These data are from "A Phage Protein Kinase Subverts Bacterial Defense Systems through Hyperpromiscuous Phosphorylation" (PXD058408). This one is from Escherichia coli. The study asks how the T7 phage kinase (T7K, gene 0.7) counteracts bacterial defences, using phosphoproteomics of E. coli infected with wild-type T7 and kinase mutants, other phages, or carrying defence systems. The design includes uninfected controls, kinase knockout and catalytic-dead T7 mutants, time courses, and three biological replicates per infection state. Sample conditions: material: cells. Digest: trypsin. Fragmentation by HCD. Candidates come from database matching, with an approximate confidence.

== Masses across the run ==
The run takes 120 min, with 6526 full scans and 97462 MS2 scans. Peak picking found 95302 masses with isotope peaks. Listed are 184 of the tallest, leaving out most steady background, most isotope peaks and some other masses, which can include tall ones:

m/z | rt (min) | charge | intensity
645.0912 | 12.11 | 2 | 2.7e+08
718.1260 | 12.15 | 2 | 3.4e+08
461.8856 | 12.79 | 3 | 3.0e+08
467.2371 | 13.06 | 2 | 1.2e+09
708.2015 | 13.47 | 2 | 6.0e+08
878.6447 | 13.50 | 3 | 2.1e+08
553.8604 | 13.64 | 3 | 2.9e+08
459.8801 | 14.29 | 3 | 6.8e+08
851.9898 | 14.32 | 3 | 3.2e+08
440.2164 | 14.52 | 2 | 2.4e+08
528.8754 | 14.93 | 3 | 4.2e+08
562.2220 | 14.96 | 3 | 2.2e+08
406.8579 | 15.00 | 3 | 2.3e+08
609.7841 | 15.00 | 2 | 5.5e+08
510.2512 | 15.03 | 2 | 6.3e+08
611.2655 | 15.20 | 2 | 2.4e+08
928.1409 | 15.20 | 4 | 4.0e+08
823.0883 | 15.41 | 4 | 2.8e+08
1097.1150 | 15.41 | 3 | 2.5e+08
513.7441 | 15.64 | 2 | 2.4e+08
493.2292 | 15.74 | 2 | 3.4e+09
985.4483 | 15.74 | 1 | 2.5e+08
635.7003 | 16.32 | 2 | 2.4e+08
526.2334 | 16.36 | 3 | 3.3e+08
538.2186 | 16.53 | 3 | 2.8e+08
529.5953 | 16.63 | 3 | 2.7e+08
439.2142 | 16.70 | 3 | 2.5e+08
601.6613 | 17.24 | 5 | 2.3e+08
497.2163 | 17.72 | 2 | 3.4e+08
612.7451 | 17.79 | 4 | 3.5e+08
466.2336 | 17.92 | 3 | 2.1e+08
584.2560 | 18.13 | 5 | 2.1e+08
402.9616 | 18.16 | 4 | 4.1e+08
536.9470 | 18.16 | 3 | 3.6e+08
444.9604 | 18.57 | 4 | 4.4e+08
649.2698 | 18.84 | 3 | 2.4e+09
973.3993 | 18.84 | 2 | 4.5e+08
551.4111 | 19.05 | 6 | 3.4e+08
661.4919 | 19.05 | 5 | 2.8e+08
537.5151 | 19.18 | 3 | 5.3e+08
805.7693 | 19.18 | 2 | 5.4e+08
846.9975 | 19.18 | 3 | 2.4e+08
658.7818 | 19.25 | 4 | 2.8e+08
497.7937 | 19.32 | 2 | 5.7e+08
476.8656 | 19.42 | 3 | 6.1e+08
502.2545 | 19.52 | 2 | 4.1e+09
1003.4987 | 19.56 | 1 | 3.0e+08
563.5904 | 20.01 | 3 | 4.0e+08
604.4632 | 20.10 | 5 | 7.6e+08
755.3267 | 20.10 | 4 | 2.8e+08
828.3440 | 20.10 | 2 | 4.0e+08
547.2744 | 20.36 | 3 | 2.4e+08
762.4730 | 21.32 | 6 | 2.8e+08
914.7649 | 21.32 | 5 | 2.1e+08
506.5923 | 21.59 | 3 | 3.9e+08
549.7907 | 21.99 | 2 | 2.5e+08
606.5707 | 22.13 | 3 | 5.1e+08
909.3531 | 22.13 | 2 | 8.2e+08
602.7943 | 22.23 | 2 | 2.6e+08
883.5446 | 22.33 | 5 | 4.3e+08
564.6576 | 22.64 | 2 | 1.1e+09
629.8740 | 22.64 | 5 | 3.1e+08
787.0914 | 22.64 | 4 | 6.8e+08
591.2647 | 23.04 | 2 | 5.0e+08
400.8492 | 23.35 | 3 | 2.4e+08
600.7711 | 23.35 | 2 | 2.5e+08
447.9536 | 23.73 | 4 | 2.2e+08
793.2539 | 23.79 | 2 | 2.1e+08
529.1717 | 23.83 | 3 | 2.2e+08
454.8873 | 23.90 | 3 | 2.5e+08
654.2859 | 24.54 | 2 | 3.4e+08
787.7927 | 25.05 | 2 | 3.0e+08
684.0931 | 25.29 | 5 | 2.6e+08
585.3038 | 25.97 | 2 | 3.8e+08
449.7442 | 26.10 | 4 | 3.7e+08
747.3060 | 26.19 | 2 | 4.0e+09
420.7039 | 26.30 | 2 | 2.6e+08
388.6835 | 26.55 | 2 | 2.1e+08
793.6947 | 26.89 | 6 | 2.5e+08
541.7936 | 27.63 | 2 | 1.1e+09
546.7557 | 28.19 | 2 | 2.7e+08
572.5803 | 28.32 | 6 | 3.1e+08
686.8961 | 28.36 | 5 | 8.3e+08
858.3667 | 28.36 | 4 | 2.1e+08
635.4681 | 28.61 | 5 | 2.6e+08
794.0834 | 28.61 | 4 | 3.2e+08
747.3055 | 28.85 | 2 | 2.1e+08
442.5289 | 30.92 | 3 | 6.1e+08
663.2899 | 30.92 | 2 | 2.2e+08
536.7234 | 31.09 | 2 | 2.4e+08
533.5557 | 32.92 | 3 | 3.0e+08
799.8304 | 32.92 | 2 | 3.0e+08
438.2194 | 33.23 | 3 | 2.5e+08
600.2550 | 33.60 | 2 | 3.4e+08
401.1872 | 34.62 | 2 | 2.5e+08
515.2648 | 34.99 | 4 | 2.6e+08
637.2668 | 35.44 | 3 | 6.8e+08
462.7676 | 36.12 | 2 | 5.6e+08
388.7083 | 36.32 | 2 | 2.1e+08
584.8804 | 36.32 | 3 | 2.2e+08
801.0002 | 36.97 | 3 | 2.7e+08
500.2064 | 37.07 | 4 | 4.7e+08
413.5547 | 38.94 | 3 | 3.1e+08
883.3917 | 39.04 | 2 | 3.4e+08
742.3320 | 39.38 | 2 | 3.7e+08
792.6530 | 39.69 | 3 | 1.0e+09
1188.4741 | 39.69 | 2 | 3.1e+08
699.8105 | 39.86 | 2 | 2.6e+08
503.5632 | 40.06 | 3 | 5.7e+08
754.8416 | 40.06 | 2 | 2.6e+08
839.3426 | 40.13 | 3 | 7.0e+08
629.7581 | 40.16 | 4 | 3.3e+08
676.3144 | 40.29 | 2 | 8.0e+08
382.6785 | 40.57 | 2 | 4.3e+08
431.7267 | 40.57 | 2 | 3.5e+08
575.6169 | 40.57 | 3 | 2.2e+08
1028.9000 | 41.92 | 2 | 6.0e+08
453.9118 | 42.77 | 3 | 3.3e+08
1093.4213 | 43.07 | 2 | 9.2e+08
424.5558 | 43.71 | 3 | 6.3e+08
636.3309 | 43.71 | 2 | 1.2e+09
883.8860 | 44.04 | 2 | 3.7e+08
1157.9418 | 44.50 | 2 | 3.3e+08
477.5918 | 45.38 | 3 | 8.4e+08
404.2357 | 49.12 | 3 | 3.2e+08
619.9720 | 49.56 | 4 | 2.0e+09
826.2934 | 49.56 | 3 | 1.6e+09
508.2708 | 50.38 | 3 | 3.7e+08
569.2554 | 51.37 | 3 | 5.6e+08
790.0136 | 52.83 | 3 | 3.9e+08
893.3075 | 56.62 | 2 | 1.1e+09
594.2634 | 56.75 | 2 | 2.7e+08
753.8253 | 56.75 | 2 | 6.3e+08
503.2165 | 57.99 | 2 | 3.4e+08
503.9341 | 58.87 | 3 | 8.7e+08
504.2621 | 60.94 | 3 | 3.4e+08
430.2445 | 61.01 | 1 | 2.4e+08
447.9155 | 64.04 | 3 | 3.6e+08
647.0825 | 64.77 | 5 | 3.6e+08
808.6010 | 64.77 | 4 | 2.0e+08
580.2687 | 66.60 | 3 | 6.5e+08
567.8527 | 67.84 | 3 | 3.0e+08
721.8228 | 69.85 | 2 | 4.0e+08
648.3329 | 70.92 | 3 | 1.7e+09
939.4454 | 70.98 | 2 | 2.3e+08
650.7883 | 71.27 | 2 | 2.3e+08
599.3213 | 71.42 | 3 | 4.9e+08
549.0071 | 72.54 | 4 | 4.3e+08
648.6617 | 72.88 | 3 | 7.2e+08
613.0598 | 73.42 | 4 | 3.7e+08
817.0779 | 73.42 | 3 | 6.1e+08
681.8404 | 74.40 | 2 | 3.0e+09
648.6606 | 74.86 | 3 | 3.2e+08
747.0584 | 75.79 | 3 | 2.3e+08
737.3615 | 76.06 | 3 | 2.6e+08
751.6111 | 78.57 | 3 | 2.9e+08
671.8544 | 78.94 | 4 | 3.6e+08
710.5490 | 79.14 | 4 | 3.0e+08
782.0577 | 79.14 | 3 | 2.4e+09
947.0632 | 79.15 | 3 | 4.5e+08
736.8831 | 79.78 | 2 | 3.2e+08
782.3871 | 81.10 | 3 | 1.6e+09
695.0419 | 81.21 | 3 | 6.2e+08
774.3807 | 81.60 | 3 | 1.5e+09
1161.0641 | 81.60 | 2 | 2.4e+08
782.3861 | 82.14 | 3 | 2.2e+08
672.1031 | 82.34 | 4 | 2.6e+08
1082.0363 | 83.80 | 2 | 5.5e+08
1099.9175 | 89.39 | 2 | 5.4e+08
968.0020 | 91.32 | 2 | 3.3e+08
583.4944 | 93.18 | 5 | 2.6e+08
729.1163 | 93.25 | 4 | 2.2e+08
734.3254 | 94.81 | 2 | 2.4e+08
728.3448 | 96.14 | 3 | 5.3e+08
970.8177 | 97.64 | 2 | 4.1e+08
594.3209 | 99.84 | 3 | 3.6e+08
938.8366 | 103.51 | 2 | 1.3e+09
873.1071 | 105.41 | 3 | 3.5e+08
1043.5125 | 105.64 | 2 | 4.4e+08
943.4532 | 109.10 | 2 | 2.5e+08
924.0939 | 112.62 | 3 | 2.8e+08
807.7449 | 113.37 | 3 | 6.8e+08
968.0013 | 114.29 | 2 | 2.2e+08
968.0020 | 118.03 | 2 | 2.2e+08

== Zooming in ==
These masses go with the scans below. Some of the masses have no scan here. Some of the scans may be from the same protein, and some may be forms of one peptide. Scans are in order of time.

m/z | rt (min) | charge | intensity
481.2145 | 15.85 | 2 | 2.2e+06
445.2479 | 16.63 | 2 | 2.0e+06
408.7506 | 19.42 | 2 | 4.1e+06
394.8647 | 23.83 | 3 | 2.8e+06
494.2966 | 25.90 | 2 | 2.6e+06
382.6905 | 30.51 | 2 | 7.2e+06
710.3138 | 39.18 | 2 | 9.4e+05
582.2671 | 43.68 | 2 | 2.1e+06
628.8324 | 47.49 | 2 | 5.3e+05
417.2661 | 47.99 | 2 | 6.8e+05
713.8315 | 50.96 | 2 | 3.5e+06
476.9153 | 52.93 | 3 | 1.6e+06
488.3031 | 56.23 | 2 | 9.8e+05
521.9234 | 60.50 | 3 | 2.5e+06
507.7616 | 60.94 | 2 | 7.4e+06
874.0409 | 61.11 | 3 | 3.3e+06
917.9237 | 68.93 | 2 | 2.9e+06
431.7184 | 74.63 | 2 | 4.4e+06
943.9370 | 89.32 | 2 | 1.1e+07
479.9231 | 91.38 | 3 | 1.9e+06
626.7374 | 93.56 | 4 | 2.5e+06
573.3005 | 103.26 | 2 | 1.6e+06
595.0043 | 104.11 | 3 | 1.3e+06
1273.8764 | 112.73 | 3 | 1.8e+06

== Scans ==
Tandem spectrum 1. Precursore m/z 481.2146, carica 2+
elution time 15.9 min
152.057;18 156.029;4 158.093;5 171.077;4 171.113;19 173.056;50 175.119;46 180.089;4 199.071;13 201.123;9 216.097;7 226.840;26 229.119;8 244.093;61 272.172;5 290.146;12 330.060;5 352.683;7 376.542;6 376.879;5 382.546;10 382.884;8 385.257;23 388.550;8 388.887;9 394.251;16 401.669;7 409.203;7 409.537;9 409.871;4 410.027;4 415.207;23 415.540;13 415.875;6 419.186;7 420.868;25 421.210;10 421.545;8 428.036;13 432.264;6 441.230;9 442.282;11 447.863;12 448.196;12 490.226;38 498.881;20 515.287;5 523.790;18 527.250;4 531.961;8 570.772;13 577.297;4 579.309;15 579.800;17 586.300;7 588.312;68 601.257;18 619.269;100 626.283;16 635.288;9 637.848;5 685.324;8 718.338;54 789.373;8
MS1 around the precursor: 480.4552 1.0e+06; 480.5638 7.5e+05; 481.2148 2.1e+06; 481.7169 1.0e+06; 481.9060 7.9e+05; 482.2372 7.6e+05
Assignment: DGAVEAEDR
Reliability: 0.99
Protein: Trigger factor (tig, P0A851)
Annotation: 175.119 [y1], 290.146 [y2], 419.186 [y3], 490.226 [y4], 619.269 [y5], 718.338 [y6], 789.373 [y7], 173.056 [b2], 244.093 [b3], 158.093 [y1-NH3], 601.257 [y5-H2O], 216.097 [a3], 171.113 [int. AV], 201.123 [int. VE-CO], 229.119 [int. VE]

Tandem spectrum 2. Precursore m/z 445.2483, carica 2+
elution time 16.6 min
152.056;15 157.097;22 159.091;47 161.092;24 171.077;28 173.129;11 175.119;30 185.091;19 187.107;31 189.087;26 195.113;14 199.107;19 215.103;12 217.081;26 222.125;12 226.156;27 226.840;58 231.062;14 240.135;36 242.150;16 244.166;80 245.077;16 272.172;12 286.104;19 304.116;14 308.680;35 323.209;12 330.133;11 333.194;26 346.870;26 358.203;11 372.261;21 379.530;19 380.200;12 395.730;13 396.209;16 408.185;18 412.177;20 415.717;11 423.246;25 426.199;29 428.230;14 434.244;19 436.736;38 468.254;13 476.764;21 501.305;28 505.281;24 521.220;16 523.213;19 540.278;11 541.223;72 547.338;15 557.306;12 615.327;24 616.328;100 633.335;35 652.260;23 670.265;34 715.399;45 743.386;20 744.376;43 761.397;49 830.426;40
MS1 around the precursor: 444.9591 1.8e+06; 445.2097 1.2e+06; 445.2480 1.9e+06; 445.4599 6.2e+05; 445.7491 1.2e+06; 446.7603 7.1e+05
Assignment: KQQATWK
Reliability: 0.99
Protein: Trigger factor (tig, P0A851)
Annotation: 333.194 [y2], 434.244 [y3], 505.281 [y4], 633.335 [y5], 761.397 [y6], 557.306 [b5], 743.386 [b6], 615.327 [y5-H2O], 744.376 [y6-NH3], 240.135 [b2-NH3], 540.278 [b5-NH3], 436.736 [parent-NH3++], 159.091 [W immonium]

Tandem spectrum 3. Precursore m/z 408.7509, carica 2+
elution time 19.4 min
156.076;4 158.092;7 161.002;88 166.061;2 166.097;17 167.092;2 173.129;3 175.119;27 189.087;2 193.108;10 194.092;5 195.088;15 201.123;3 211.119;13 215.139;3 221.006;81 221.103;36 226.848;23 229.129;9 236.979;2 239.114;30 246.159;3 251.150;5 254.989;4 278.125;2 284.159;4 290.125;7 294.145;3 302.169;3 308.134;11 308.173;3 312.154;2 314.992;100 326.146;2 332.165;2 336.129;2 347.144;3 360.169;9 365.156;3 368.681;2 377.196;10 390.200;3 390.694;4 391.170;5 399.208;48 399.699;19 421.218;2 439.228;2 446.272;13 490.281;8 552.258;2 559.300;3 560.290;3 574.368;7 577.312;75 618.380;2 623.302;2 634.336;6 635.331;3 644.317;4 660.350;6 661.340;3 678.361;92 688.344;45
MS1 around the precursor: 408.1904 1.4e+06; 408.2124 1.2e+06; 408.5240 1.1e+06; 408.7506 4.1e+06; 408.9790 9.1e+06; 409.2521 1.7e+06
Assignment: ELKSAIR
Reliability: 0.90
Protein: Trigger factor (tig, P0A851)
Annotation: 175.119 [y1], 446.272 [y4], 574.368 [y5], 158.092 [y1-NH3], 215.139 [a2]

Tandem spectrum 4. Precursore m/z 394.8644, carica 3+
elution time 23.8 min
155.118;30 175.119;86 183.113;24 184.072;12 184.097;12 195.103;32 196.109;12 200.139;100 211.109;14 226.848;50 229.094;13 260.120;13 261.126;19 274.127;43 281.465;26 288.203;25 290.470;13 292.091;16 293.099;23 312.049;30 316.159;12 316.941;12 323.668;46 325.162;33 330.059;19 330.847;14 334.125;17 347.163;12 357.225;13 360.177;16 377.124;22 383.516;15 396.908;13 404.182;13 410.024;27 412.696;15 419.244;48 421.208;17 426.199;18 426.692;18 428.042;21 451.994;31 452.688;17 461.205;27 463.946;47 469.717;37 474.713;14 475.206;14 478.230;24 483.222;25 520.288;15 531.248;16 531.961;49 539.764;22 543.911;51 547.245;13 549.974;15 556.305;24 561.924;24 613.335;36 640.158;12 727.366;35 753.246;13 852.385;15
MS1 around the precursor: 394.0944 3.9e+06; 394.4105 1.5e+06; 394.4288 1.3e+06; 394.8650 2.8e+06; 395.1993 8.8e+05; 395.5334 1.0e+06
Assignment: NINNNGHMLR
Reliability: 0.99
Protein: Maltoporin (lamB, P02943)
Annotation: 175.119 [y1], 288.203 [y2], 419.244 [y3], 556.305 [y4], 727.366 [y6], 421.208 [y7++], 478.230 [y8++], 412.696 [y7-NH3++], 469.717 [y8-NH3++], 211.109 [b2-NH3], 200.139 [a2]

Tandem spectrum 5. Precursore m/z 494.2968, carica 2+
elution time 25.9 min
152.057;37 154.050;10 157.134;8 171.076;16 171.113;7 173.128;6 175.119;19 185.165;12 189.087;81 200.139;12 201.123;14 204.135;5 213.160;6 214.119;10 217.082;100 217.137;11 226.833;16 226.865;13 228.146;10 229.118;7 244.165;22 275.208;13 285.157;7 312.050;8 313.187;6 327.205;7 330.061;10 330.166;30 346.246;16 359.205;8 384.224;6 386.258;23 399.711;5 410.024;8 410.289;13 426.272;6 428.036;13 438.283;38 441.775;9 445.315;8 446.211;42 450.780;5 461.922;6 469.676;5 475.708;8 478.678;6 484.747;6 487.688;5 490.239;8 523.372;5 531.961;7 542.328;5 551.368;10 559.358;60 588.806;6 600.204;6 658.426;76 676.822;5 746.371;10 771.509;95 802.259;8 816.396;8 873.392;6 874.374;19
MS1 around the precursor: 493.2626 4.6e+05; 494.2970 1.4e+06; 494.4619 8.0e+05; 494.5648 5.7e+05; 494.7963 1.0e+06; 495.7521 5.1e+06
Assignment: SELVNVAKK
Reliability: 0.99
Protein: Trigger factor (tig, P0A851)
Annotation: 275.208 [y2], 346.246 [y3], 445.315 [y4], 559.358 [y5], 658.426 [y6], 771.509 [y7], 386.258 [y7++], 450.780 [y8++], 217.082 [b2], 330.166 [b3], 542.328 [y5-NH3], 441.775 [y8-H2O++], 189.087 [a2], 171.113 [int. VA], 185.165 [int. LV-CO], 200.139 [int. AK], 213.160 [int. LV], 214.119 [int. VN], 285.157 [int. NVA], 313.187 [int. VNV], 327.205 [int. LVN], 384.224 [int. VNVA], 426.272 [int. LVNV]

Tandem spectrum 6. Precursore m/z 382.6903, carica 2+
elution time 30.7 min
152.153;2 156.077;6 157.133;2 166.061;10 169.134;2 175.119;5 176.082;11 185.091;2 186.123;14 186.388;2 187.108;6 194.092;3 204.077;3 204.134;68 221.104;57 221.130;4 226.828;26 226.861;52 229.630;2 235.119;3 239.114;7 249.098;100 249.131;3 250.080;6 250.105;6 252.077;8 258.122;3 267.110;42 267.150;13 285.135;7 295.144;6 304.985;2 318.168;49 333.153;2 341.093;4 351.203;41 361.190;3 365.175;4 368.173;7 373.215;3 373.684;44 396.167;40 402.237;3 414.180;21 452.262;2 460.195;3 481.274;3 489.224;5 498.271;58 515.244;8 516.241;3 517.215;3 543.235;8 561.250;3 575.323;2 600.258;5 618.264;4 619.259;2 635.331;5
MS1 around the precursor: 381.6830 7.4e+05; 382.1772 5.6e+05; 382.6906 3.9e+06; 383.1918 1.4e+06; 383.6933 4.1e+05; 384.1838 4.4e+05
Assignment: NNANFGK
Reliability: 0.70
Could also be: another sequence or form, probability 0.30
Protein: Maltoporin (lamB, P02943), if the peptide is right
Annotation: 204.134 [y2], 351.203 [y3], 414.180 [b4], 561.250 [b5], 618.264 [b6], 186.123 [y2-H2O], 187.108 [y2-NH3], 396.167 [b4-H2O], 543.235 [b5-H2O], 600.258 [b6-H2O], 373.684 [parent-H2O++], 333.153 [int. ANF]

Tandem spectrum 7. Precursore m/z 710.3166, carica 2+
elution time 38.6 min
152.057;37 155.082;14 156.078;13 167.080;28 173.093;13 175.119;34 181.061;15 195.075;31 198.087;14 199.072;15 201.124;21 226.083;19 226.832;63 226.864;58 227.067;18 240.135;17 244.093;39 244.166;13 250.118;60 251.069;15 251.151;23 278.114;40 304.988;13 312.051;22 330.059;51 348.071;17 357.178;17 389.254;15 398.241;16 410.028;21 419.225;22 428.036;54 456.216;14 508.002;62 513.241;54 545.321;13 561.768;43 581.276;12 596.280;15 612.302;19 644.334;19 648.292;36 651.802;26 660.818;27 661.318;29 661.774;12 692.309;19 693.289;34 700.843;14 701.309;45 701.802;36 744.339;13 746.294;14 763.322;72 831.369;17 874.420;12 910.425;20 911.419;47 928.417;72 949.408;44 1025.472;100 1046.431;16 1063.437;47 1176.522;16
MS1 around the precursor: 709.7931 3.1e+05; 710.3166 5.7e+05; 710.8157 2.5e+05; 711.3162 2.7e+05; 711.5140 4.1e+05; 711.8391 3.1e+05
Assignment: QDINWDNDNGTK
Reliability: 0.90
Protein: Maltoporin (lamB, P02943)
Annotation: 419.225 [y4], 648.292 [y6], 763.322 [y7], 949.408 [y8], 1063.437 [y9], 1176.522 [y10], 244.093 [b2], 357.178 [b3], 746.294 [y7-NH3], 1046.431 [y9-NH3], 226.083 [b2-H2O], 227.067 [b2-NH3], 701.309 [parent-H2O++], 701.802 [parent-NH3++]

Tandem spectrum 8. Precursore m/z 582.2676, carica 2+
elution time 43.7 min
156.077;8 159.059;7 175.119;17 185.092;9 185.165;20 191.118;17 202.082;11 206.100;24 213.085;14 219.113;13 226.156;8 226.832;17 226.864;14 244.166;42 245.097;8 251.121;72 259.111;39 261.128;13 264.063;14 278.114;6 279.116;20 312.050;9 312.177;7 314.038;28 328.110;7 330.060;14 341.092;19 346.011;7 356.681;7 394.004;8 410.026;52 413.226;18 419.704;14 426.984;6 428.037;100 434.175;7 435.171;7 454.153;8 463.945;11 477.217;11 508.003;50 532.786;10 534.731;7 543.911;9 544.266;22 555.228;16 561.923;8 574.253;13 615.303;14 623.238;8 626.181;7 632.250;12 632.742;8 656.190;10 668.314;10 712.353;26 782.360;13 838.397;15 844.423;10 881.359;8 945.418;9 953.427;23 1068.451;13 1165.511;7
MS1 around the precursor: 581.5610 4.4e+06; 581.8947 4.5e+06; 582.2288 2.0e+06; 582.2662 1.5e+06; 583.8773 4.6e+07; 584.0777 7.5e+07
Assignment: FAYNINNNGH
Reliability: 0.80
Could also be: another sequence or form, probability 0.20
Protein: Maltoporin (lamB, P02943), if the peptide is right
Annotation: 156.077 [y1], 555.228 [y5], 278.114 [y5++], 668.314 [y6], 782.360 [y7], 945.418 [y8], 219.113 [b2], 191.118 [a2]

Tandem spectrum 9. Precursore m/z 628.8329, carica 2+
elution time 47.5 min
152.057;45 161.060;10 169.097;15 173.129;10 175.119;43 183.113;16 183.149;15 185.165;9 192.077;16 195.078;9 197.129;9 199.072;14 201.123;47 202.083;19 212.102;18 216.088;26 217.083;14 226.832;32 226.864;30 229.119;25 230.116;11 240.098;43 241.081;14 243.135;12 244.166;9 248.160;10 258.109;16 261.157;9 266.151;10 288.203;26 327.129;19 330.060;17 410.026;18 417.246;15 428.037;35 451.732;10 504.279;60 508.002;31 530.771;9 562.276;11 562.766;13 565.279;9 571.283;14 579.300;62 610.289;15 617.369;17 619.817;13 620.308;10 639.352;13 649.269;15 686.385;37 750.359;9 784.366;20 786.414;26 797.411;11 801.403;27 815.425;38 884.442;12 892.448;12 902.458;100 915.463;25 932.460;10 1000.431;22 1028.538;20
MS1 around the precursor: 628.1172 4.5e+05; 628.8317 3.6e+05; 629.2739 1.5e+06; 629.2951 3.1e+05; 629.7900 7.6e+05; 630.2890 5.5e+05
Assignment: EVIEFYSKNK
Reliability: 0.90
Protein: Trigger factor (tig, P0A851)
Annotation: 261.157 [y2], 639.352 [y5], 786.414 [y6], 915.463 [y7], 1028.538 [y8], 229.119 [b2], 201.123 [a2], 619.817 [parent-H2O++], 620.308 [parent-NH3++]

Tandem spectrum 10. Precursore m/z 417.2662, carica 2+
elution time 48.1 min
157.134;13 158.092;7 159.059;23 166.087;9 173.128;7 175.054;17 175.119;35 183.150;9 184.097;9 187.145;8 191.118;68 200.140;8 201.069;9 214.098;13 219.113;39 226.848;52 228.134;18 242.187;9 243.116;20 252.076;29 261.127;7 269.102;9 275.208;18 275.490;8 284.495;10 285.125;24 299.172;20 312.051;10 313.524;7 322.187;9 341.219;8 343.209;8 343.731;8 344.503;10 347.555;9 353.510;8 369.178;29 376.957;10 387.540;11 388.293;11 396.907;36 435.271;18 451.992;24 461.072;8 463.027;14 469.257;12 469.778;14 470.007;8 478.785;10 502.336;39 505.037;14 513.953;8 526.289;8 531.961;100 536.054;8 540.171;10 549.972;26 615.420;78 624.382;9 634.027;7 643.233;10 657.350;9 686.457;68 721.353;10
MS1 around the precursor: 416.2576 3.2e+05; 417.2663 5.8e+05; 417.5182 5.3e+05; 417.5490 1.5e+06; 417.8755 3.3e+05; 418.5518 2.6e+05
Assignment: FAINLKK
Reliability: 0.99
Protein: Trigger factor (tig, P0A851)
Annotation: 275.208 [y2], 388.293 [y3], 502.336 [y4], 615.420 [y5], 686.457 [y6], 343.731 [y6++], 219.113 [b2], 191.118 [a2], 299.172 [int. AIN], 341.219 [int. INL]

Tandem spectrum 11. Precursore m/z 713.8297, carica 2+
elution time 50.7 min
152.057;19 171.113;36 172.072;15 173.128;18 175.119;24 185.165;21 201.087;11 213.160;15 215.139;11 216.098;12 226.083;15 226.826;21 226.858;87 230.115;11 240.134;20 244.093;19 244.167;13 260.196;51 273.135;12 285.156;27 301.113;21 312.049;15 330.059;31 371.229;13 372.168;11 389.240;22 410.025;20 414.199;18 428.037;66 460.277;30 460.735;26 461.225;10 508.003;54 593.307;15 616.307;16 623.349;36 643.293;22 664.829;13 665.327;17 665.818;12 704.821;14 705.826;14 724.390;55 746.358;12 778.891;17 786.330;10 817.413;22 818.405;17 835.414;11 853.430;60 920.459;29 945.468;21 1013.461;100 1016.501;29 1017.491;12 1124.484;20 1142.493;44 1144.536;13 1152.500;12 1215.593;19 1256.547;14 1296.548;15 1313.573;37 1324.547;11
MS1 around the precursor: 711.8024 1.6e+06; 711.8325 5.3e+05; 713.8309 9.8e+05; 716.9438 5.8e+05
Assignment: LGNEC(cam)ETYAELK
Reliability: 0.99
Protein: Maltoporin (lamB, P02943)
Annotation: 260.196 [y2], 389.240 [y3], 460.277 [y4], 724.390 [y6], 853.430 [y7], 1013.461 [y8], 1256.547 [y10], 1313.573 [y11], 171.113 [b2], 285.156 [b3], 414.199 [b4], 371.229 [y3-H2O], 835.414 [y7-H2O], 1124.484 [y9-H2O], 1296.548 [y11-NH3], 704.821 [parent-H2O++], 301.113 [int. GNE]

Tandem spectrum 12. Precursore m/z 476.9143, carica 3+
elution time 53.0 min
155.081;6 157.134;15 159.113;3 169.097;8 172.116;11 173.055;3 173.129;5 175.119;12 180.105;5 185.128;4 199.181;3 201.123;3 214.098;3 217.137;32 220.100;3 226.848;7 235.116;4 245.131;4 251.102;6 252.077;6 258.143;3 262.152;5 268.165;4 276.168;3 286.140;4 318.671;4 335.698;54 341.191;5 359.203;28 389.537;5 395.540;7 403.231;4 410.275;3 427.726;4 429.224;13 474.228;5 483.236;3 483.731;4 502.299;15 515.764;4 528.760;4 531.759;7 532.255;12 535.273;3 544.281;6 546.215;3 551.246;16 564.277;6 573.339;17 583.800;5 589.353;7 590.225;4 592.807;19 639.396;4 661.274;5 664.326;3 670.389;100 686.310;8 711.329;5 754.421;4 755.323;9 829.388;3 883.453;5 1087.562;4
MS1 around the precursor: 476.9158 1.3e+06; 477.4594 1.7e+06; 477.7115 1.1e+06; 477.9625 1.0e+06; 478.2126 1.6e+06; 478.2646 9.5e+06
Assignment: MIPGFEDGIKGHK
Reliability: 0.99
Protein: Trigger factor (tig, P0A851)
Annotation: 341.191 [y3], 639.396 [y6], 754.421 [y7], 883.453 [y8], 515.764 [y9++], 1087.562 [y10], 544.281 [y10++], 592.807 [y11++], 395.540 [y11+++], 245.131 [b2], 535.273 [y10-H2O++], 583.800 [y11-H2O++], 564.277 [b11-H2O++], 217.137 [a2]

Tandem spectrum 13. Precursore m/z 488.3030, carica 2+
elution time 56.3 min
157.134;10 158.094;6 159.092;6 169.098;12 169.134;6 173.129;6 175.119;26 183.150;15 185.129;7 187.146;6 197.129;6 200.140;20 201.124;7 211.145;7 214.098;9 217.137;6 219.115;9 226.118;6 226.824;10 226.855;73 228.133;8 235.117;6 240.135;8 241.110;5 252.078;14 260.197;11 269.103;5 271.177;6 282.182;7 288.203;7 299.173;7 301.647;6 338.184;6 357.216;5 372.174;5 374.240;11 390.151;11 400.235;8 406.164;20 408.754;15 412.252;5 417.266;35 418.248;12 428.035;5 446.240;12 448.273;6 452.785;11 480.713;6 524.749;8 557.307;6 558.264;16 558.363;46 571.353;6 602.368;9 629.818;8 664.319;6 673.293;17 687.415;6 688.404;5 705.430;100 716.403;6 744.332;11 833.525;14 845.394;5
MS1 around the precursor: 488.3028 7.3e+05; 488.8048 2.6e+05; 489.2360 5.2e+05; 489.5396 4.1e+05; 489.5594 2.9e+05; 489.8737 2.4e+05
Assignment: AAKFAINLK
Reliability: 0.99
Protein: Trigger factor (tig, P0A851)
Annotation: 260.197 [y2], 374.240 [y3], 558.363 [y5], 705.430 [y6], 833.525 [y7], 417.266 [y7++], 452.785 [y8++], 271.177 [b3], 418.248 [b4], 602.368 [b6], 716.403 [b7], 357.216 [y3-NH3], 688.404 [y6-NH3], 408.754 [y7-NH3++], 400.235 [b4-H2O], 299.173 [int. AIN], 446.240 [int. FAIN]

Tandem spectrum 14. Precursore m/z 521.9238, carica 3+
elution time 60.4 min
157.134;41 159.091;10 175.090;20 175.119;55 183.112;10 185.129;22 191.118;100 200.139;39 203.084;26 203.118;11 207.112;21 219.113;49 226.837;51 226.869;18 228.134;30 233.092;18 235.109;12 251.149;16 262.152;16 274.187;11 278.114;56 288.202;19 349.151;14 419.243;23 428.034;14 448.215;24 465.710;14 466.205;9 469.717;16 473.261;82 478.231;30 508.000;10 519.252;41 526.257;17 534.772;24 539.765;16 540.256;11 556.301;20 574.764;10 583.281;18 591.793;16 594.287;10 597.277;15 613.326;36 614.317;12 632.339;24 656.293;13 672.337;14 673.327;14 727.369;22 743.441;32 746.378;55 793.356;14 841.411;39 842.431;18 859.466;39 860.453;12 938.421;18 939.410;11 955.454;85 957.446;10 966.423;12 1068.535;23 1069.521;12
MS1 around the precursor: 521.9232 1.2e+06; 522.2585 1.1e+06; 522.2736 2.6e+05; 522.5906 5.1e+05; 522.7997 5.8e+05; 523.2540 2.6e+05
Compared with scan 4, this peptide measures about 381.18 Da heavier. Recurring here: scan 4's y1, y2, y3, y4, y6 and y8++.
Assignment: FAYNINNNGHMLR
Reliability: 0.99
Protein: Maltoporin (lamB, P02943)
Annotation: 175.119 [y1], 288.202 [y2], 419.243 [y3], 556.301 [y4], 613.326 [y5], 727.369 [y6], 841.411 [y7], 955.454 [y8], 478.231 [y8++], 1068.535 [y9], 534.772 [y9++], 591.793 [y10++], 673.327 [y11++], 219.113 [b2], 938.421 [y8-NH3], 469.717 [y8-NH3++], 526.257 [y9-NH3++], 583.281 [y10-NH3++], 191.118 [a2], 349.151 [int. AYN]
Probable second peptide in the scan: AIINLAGESR (2+, m/z 522.30): 185.129 [b2], 262.152 [y2], 448.215 [y4], 519.252 [y5], 632.339 [y6], 746.378 [y7], 859.466 [y8]

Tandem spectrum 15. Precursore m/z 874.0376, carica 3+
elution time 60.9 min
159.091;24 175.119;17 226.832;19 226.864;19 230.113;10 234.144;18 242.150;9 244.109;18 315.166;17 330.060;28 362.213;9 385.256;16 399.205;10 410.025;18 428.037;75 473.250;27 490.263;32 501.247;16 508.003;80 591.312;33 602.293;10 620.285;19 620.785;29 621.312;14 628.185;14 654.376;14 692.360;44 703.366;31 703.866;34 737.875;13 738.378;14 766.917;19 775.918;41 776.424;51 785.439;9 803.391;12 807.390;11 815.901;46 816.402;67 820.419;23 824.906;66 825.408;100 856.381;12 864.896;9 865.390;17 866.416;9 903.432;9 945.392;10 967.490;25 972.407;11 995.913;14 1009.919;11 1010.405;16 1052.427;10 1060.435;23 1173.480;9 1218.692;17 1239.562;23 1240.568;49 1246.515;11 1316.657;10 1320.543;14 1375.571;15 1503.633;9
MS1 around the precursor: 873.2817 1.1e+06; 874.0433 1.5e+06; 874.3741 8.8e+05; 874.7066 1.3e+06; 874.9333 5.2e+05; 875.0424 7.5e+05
Assignment: SGIGWTGSGGEQQC(gsh)FQTTGAQSK
Reliability: 0.90
Protein: Maltoporin (lamB, P02943)
Annotation: 234.144 [y2], 490.263 [y5], 591.312 [y6], 692.360 [y7], 820.419 [y8], 967.490 [y9], 1375.571 [y10], 1503.633 [y11], 1009.919 [y17++], 1060.435 [y18++], 315.166 [b4], 501.247 [b5], 602.293 [b6], 803.391 [y8-NH3], 972.407 [y16-H2O++], 1173.480 [y20-NH3++], 473.250 [a5], 230.113 [int. TGA], 159.091 [W immonium]

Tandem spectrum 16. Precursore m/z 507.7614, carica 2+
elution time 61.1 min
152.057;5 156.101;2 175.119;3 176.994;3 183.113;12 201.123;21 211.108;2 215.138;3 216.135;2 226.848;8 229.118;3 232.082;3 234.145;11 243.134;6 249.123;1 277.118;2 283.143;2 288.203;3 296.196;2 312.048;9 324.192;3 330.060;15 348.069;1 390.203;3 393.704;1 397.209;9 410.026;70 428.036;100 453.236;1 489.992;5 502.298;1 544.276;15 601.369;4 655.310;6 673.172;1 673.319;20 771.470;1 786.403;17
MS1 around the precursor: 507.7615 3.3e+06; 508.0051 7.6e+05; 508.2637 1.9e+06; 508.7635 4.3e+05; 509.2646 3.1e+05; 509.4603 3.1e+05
Relative to scan 9, the neutral mass is about 242.14 Da lighter. Shared peaks include that scan's b2. Moved by the same mass: scan 9's y5 to 397.209 (y3 here), y6 to 544.276 (y4 here), y7 to 673.319 (y5 here), y8 to 786.403 (y6 here).
Assignment: EVIEFYSK
Reliability: 0.99
Protein: Trigger factor (tig, P0A851)
Annotation: 234.145 [y2], 397.209 [y3], 544.276 [y4], 673.319 [y5], 786.403 [y6], 393.704 [y6++], 229.118 [b2], 216.135 [y2-H2O], 655.310 [y5-H2O], 211.108 [b2-H2O], 324.192 [b3-H2O], 453.236 [b4-H2O], 201.123 [a2], 390.203 [int. IEF]

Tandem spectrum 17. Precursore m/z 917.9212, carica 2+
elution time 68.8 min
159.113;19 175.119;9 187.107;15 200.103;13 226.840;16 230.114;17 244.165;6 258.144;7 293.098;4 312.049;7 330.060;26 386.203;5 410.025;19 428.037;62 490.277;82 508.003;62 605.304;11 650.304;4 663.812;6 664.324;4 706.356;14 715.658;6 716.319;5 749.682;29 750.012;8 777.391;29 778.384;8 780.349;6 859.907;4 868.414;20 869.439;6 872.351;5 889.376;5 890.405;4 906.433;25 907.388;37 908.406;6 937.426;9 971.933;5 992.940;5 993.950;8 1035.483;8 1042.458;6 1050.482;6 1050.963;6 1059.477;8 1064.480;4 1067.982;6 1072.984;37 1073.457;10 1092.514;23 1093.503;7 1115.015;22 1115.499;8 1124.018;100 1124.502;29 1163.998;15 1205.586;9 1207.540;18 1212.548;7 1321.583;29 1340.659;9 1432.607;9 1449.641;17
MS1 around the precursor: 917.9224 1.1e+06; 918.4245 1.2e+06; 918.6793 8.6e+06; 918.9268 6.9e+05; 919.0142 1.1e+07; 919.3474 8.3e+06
Assignment: SVAQQNDWEATDPAFR
Reliability: 0.99
Protein: Maltoporin (lamB, P02943)
Annotation: 175.119 [y1], 490.277 [y4], 605.304 [y5], 706.356 [y6], 777.391 [y7], 906.433 [y8], 1092.514 [y9], 1207.540 [y10], 1321.583 [y11], 1449.641 [y12], 187.107 [b2], 258.144 [b3], 386.203 [b4], 1432.607 [y12-NH3], 716.319 [y12-H2O++], 780.349 [y13-H2O++], 159.113 [a2]

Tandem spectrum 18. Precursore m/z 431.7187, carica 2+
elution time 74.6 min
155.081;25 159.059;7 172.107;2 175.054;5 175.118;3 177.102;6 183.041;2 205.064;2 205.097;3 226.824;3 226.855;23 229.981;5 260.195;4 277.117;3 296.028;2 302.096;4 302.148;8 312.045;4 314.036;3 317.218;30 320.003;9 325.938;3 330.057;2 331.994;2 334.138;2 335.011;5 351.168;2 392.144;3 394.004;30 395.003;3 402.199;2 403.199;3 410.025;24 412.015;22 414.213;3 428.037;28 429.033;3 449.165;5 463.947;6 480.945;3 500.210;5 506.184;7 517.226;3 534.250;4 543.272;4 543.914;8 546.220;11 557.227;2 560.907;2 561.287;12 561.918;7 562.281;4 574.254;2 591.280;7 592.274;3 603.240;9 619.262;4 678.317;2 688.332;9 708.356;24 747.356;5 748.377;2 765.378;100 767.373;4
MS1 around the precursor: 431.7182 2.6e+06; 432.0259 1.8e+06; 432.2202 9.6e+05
Assignment: PGFEDGIK
Reliability: 0.95
Protein: Trigger factor (tig, P0A851)
Annotation: 260.195 [y2], 317.218 [y3], 561.287 [y5], 708.356 [y6], 765.378 [y7], 155.081 [b2], 302.148 [b3], 546.220 [b5], 603.240 [b6], 543.272 [y5-H2O], 177.102 [int. GF-CO], 205.097 [int. GF], 277.117 [int. FE], 302.096 [int. EDG], 334.138 [int. GFE], 392.144 [int. FED], 449.165 [int. GFED]

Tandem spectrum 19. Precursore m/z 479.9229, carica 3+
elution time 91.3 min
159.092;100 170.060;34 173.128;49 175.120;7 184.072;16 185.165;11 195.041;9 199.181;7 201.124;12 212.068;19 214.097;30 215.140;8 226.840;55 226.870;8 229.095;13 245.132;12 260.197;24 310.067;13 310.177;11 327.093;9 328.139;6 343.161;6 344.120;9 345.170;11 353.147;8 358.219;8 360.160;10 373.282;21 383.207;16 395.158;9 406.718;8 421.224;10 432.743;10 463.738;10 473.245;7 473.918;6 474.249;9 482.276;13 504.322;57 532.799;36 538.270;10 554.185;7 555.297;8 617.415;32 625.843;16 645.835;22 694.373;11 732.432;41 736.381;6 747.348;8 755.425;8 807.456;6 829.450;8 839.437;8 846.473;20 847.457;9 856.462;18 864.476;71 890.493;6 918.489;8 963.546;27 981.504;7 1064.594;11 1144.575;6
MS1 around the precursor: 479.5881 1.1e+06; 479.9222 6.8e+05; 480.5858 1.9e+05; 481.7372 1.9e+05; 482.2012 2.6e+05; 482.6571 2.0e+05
Assignment: WWTVGIRPMYK picked at isotope +1
Reliability: 0.99
Protein: Maltoporin (lamB, P02943)
Annotation: 310.177 [y2], 538.270 [y4], 694.373 [y5], 807.456 [y6], 864.476 [y7], 432.743 [y7++], 963.546 [y8], 482.276 [y8++], 1064.594 [y9], 532.799 [y9++], 625.843 [y10++], 847.457 [y7-NH3], 345.170 [a2], 473.918 [parent-NH3+++], 159.092 [W immonium], 474.249 [parent-NH3+++ isotope]

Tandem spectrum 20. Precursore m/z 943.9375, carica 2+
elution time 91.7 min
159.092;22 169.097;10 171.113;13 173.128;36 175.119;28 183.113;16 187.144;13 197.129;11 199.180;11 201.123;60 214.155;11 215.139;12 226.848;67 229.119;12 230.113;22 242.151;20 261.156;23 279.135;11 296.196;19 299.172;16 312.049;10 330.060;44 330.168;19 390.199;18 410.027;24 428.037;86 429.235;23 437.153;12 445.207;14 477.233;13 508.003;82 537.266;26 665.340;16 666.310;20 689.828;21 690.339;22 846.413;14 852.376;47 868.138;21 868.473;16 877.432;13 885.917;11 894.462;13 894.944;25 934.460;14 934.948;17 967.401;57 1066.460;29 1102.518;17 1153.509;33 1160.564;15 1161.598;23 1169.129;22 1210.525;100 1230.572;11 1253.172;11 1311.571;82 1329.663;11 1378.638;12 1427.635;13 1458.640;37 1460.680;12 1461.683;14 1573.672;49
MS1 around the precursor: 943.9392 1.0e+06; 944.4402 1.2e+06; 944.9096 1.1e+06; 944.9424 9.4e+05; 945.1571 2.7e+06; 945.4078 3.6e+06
Assignment: VTIDFTGSVDGEEFEGGK
Reliability: 0.99
Protein: Trigger factor (tig, P0A851)
Annotation: 261.156 [y3], 390.199 [y4], 537.266 [y5], 666.310 [y6], 852.376 [y8], 967.401 [y9], 1066.460 [y10], 1153.509 [y11], 1210.525 [y12], 1311.571 [y13], 1458.640 [y14], 1573.672 [y15], 201.123 [b2], 429.235 [b4], 183.113 [b2-H2O], 296.196 [b3-H2O], 173.128 [a2], 187.144 [int. TI-CO], 197.129 [int. TI-H2O], 215.139 [int. TI], 229.119 [int. ID], 330.168 [int. TID], 477.233 [int. TIDF]

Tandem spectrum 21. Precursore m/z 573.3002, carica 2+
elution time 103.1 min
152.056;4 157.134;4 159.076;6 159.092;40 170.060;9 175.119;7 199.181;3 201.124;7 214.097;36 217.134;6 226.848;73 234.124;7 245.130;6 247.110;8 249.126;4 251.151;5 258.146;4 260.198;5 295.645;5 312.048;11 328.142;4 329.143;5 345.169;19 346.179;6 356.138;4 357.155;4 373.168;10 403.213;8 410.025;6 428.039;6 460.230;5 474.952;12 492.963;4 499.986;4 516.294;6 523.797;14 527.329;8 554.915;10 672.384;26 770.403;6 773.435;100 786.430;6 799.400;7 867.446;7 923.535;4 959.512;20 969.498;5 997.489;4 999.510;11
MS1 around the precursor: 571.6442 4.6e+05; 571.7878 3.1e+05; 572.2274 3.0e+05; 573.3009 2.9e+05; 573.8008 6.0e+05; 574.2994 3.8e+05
Assignment: WWTVGIRPM
Reliability: 0.99
Protein: Maltoporin (lamB, P02943)
Annotation: 247.110 [y2], 403.213 [y3], 516.294 [y4], 672.384 [y6], 773.435 [y7], 959.512 [y8], 373.168 [b2], 345.169 [a2], 201.124 [int. TV], 258.146 [int. TVG], 159.092 [W immonium]

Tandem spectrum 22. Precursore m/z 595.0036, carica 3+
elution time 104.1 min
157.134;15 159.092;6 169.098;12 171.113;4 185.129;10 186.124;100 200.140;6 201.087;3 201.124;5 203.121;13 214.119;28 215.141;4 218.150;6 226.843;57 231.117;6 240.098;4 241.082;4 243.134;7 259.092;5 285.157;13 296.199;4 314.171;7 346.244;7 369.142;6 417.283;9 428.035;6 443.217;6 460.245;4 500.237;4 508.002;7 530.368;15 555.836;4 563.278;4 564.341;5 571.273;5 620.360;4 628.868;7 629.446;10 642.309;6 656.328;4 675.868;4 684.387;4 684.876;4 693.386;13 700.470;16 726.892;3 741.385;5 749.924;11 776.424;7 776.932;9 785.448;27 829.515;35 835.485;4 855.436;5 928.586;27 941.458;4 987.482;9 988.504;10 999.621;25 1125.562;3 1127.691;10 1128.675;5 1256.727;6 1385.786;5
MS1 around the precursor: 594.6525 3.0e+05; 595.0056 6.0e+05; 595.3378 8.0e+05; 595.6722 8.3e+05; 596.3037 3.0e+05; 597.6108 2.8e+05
Assignment: NVALEEQAVEAVLAKAK
Reliability: 0.99
Protein: Trigger factor (tig, P0A851)
Annotation: 218.150 [y2], 346.244 [y3], 417.283 [y4], 530.368 [y5], 700.470 [y7], 829.515 [y8], 928.586 [y9], 999.621 [y10], 1127.691 [y11], 564.341 [y11++], 1256.727 [y12], 628.868 [y12++], 693.386 [y13++], 749.924 [y14++], 785.448 [y15++], 214.119 [b2], 285.157 [b3], 656.328 [b6], 200.140 [y2-H2O], 201.124 [y2-NH3], 555.836 [y11-NH3++], 620.360 [y12-NH3++], 684.387 [y13-H2O++], 684.876 [y13-NH3++], 776.932 [y15-NH3++], 186.124 [a2], 157.134 [int. AL-CO], 171.113 [int. VA], 185.129 [int. AL], 201.087 [int. EA], 215.141 [int. LE-CO], 241.082 [int. EE-H2O], 243.134 [int. LE], 259.092 [int. EE], 314.171 [int. ALE], 443.217 [int. ALEE], 500.237 [int. LEEQ]

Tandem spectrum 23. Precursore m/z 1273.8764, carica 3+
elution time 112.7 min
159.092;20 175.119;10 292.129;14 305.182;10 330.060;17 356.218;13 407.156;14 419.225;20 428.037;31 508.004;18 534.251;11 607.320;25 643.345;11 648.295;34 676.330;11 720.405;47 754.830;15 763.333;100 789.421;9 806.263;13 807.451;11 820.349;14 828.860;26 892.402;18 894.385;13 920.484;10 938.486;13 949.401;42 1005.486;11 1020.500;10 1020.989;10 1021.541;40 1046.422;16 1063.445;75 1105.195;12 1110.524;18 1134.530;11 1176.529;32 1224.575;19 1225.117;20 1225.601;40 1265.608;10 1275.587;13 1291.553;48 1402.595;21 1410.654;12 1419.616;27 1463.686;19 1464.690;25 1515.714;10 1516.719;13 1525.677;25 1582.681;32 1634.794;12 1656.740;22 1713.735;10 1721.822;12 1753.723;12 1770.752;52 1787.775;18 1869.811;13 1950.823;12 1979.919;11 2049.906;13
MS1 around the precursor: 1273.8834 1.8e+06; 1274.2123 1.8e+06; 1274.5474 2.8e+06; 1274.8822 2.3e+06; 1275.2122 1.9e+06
Against scan 7, the neutral mass is about 2399.99 Da heavier. The peaks in common include that scan's y4, y6, y7, y8, y9 and y10.
Assignment: ILDHGAISMGDNWDMMYVGMYQDINWDNDNGTK
Reliability: 0.99
Protein: Maltoporin (lamB, P02943)
Annotation: 305.182 [y3], 419.225 [y4], 534.251 [y5], 648.295 [y6], 763.333 [y7], 949.401 [y8], 1063.445 [y9], 1176.529 [y10], 1291.553 [y11], 1419.616 [y12], 1582.681 [y13], 1713.735 [y14], 1770.752 [y15], 1869.811 [y16], 607.320 [b6], 720.405 [b7], 807.451 [b8], 938.486 [b9], 1110.524 [b11], 1224.575 [b12], 1410.654 [b13], 1525.677 [b14], 1656.740 [b15], 828.860 [b15++], 1787.775 [b16], 894.385 [b16++], 1950.823 [b17], 2049.906 [b18], 1046.422 [y9-NH3], 1402.595 [y12-NH3], 1753.723 [y15-NH3], 789.421 [b8-H2O], 754.830 [b14-NH3++], 820.349 [b15-NH3++], 292.129 [int. YQ], 407.156 [int. YQD], 159.092 [W immonium]

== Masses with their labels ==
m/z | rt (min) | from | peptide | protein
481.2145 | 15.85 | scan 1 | DGAVEAEDR | tig
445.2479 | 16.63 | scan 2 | KQQATWK | tig
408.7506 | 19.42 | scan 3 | ELKSAIR | tig
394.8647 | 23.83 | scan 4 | NINNNGHMLR | lamB
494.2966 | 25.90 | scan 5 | SELVNVAKK | tig
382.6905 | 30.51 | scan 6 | NNANFGK (uncertain) | lamB, if the peptide is right
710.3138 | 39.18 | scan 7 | QDINWDNDNGTK | lamB
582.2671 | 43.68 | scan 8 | FAYNINNNGH (uncertain) | lamB, if the peptide is right
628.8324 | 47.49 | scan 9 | EVIEFYSKNK | tig
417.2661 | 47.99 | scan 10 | FAINLKK | tig
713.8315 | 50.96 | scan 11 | LGNEC(cam)ETYAELK | lamB
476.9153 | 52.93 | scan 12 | MIPGFEDGIKGHK | tig
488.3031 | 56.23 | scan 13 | AAKFAINLK | tig
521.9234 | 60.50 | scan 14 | FAYNINNNGHMLR | lamB
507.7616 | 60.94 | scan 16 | EVIEFYSK | tig
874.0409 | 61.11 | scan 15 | SGIGWTGSGGEQQC(gsh)FQTTGAQSK | lamB
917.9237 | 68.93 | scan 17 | SVAQQNDWEATDPAFR | lamB
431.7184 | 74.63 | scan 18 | PGFEDGIK | tig
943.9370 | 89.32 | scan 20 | VTIDFTGSVDGEEFEGGK | tig
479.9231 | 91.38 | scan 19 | WWTVGIRPMYK picked at isotope +1 | lamB
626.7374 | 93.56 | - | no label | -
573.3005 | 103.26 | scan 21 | WWTVGIRPM | lamB
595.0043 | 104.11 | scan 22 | NVALEEQAVEAVLAKAK | tig
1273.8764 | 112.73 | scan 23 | ILDHGAISMGDNWDMMYVGMYQDINWDNDNGTK | lamB

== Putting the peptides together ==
- Scans 1, 2, 3, 5, 9, 10, 12, 13, 16, 18, 20 and 22: 12 peptides of Trigger factor (tig, P0A851). These scans cover residues 30-38, 146-152, 155-181, 194-206, 230-239, 277-283, 383-392 and 400-416 of its 432 residues.
- Scans 4, 7, 11, 14, 15, 17, 19, 21 and 23: 9 peptides of Maltoporin (lamB, P02943). These scans cover residues 34-56, 59-70, 92-107 and 284-340 of its 446 residues. Scans 6 and 8 may belong here too.